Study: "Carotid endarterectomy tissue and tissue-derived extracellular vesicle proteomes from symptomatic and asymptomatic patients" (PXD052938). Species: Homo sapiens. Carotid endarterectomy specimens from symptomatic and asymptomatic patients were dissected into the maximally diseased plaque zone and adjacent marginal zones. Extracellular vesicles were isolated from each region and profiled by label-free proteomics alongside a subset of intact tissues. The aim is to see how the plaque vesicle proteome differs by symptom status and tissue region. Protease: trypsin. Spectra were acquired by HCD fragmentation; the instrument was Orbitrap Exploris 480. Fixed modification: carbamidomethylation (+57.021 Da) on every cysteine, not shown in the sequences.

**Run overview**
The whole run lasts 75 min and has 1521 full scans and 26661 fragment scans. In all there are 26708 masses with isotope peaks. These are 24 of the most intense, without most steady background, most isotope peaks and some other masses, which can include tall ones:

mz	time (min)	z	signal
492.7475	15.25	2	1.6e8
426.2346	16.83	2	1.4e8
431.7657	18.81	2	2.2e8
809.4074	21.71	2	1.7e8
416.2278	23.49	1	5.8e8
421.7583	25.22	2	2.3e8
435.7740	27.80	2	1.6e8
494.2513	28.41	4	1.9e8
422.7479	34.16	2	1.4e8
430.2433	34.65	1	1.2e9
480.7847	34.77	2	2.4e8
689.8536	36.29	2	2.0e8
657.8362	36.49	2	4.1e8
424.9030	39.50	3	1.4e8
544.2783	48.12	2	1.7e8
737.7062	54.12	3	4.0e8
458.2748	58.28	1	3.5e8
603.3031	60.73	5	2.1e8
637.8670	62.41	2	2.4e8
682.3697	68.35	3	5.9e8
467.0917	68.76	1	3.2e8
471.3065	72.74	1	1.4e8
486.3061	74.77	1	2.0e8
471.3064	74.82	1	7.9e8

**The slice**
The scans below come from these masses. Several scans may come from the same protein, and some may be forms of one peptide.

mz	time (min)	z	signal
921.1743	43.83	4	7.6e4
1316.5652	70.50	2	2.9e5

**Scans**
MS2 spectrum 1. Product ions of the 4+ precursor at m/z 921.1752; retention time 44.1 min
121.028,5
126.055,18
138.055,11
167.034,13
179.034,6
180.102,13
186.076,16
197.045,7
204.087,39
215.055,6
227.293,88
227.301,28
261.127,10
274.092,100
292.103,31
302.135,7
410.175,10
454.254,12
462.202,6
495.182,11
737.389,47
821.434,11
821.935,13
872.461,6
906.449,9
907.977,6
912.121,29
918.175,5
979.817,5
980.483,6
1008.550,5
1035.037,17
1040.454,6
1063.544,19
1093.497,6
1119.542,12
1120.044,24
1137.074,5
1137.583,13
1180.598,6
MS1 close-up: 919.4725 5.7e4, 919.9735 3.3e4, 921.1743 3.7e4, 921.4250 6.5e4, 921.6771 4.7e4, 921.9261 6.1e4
Annotation: none
First choice: no confident match

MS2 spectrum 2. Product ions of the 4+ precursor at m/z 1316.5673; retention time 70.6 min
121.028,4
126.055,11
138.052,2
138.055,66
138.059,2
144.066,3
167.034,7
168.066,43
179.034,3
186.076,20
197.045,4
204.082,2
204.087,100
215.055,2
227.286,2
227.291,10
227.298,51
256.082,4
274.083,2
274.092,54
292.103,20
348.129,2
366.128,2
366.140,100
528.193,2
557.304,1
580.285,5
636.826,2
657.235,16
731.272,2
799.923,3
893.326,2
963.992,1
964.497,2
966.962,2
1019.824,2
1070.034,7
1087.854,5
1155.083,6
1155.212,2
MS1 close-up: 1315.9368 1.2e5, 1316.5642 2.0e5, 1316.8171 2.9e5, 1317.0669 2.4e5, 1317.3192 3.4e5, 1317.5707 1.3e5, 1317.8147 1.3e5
Annotation: {"HexHexNAc": 366.140, "HexNAc": 204.087, "HexNAc fragment": 138.055, "NeuAc-H2O": 274.092, "HexNAc-2H2O": 168.066, "HexNAc-H2O": 186.076, "NeuAc": 292.103, "HexHexNAcNeuAc": 657.235, "y20++": 1070.034, "y22++": 1155.083, "y10++": 580.285, "HexNAc fragment": 144.066, "y15++": 799.923, "y11++": 636.826, "Hex2HexNAc": 528.193, "y18++ iso1": 964.497, "Y2+++": 1155.212, "Y0+++": 1019.824, "y18++": 963.992}
First choice: N[+2204.7724]ISDGFDGIPDNVDAALALPAHSYSGRER with an M+1 precursor (90%)
Source protein: Vitronectin (VTN, P04004)

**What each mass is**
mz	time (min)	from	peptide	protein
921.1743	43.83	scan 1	not assigned	-
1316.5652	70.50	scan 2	N[+2204.7724]ISDGFDGIPDNVDAALALPAHSYSGRER with an M+1 precursor	VTN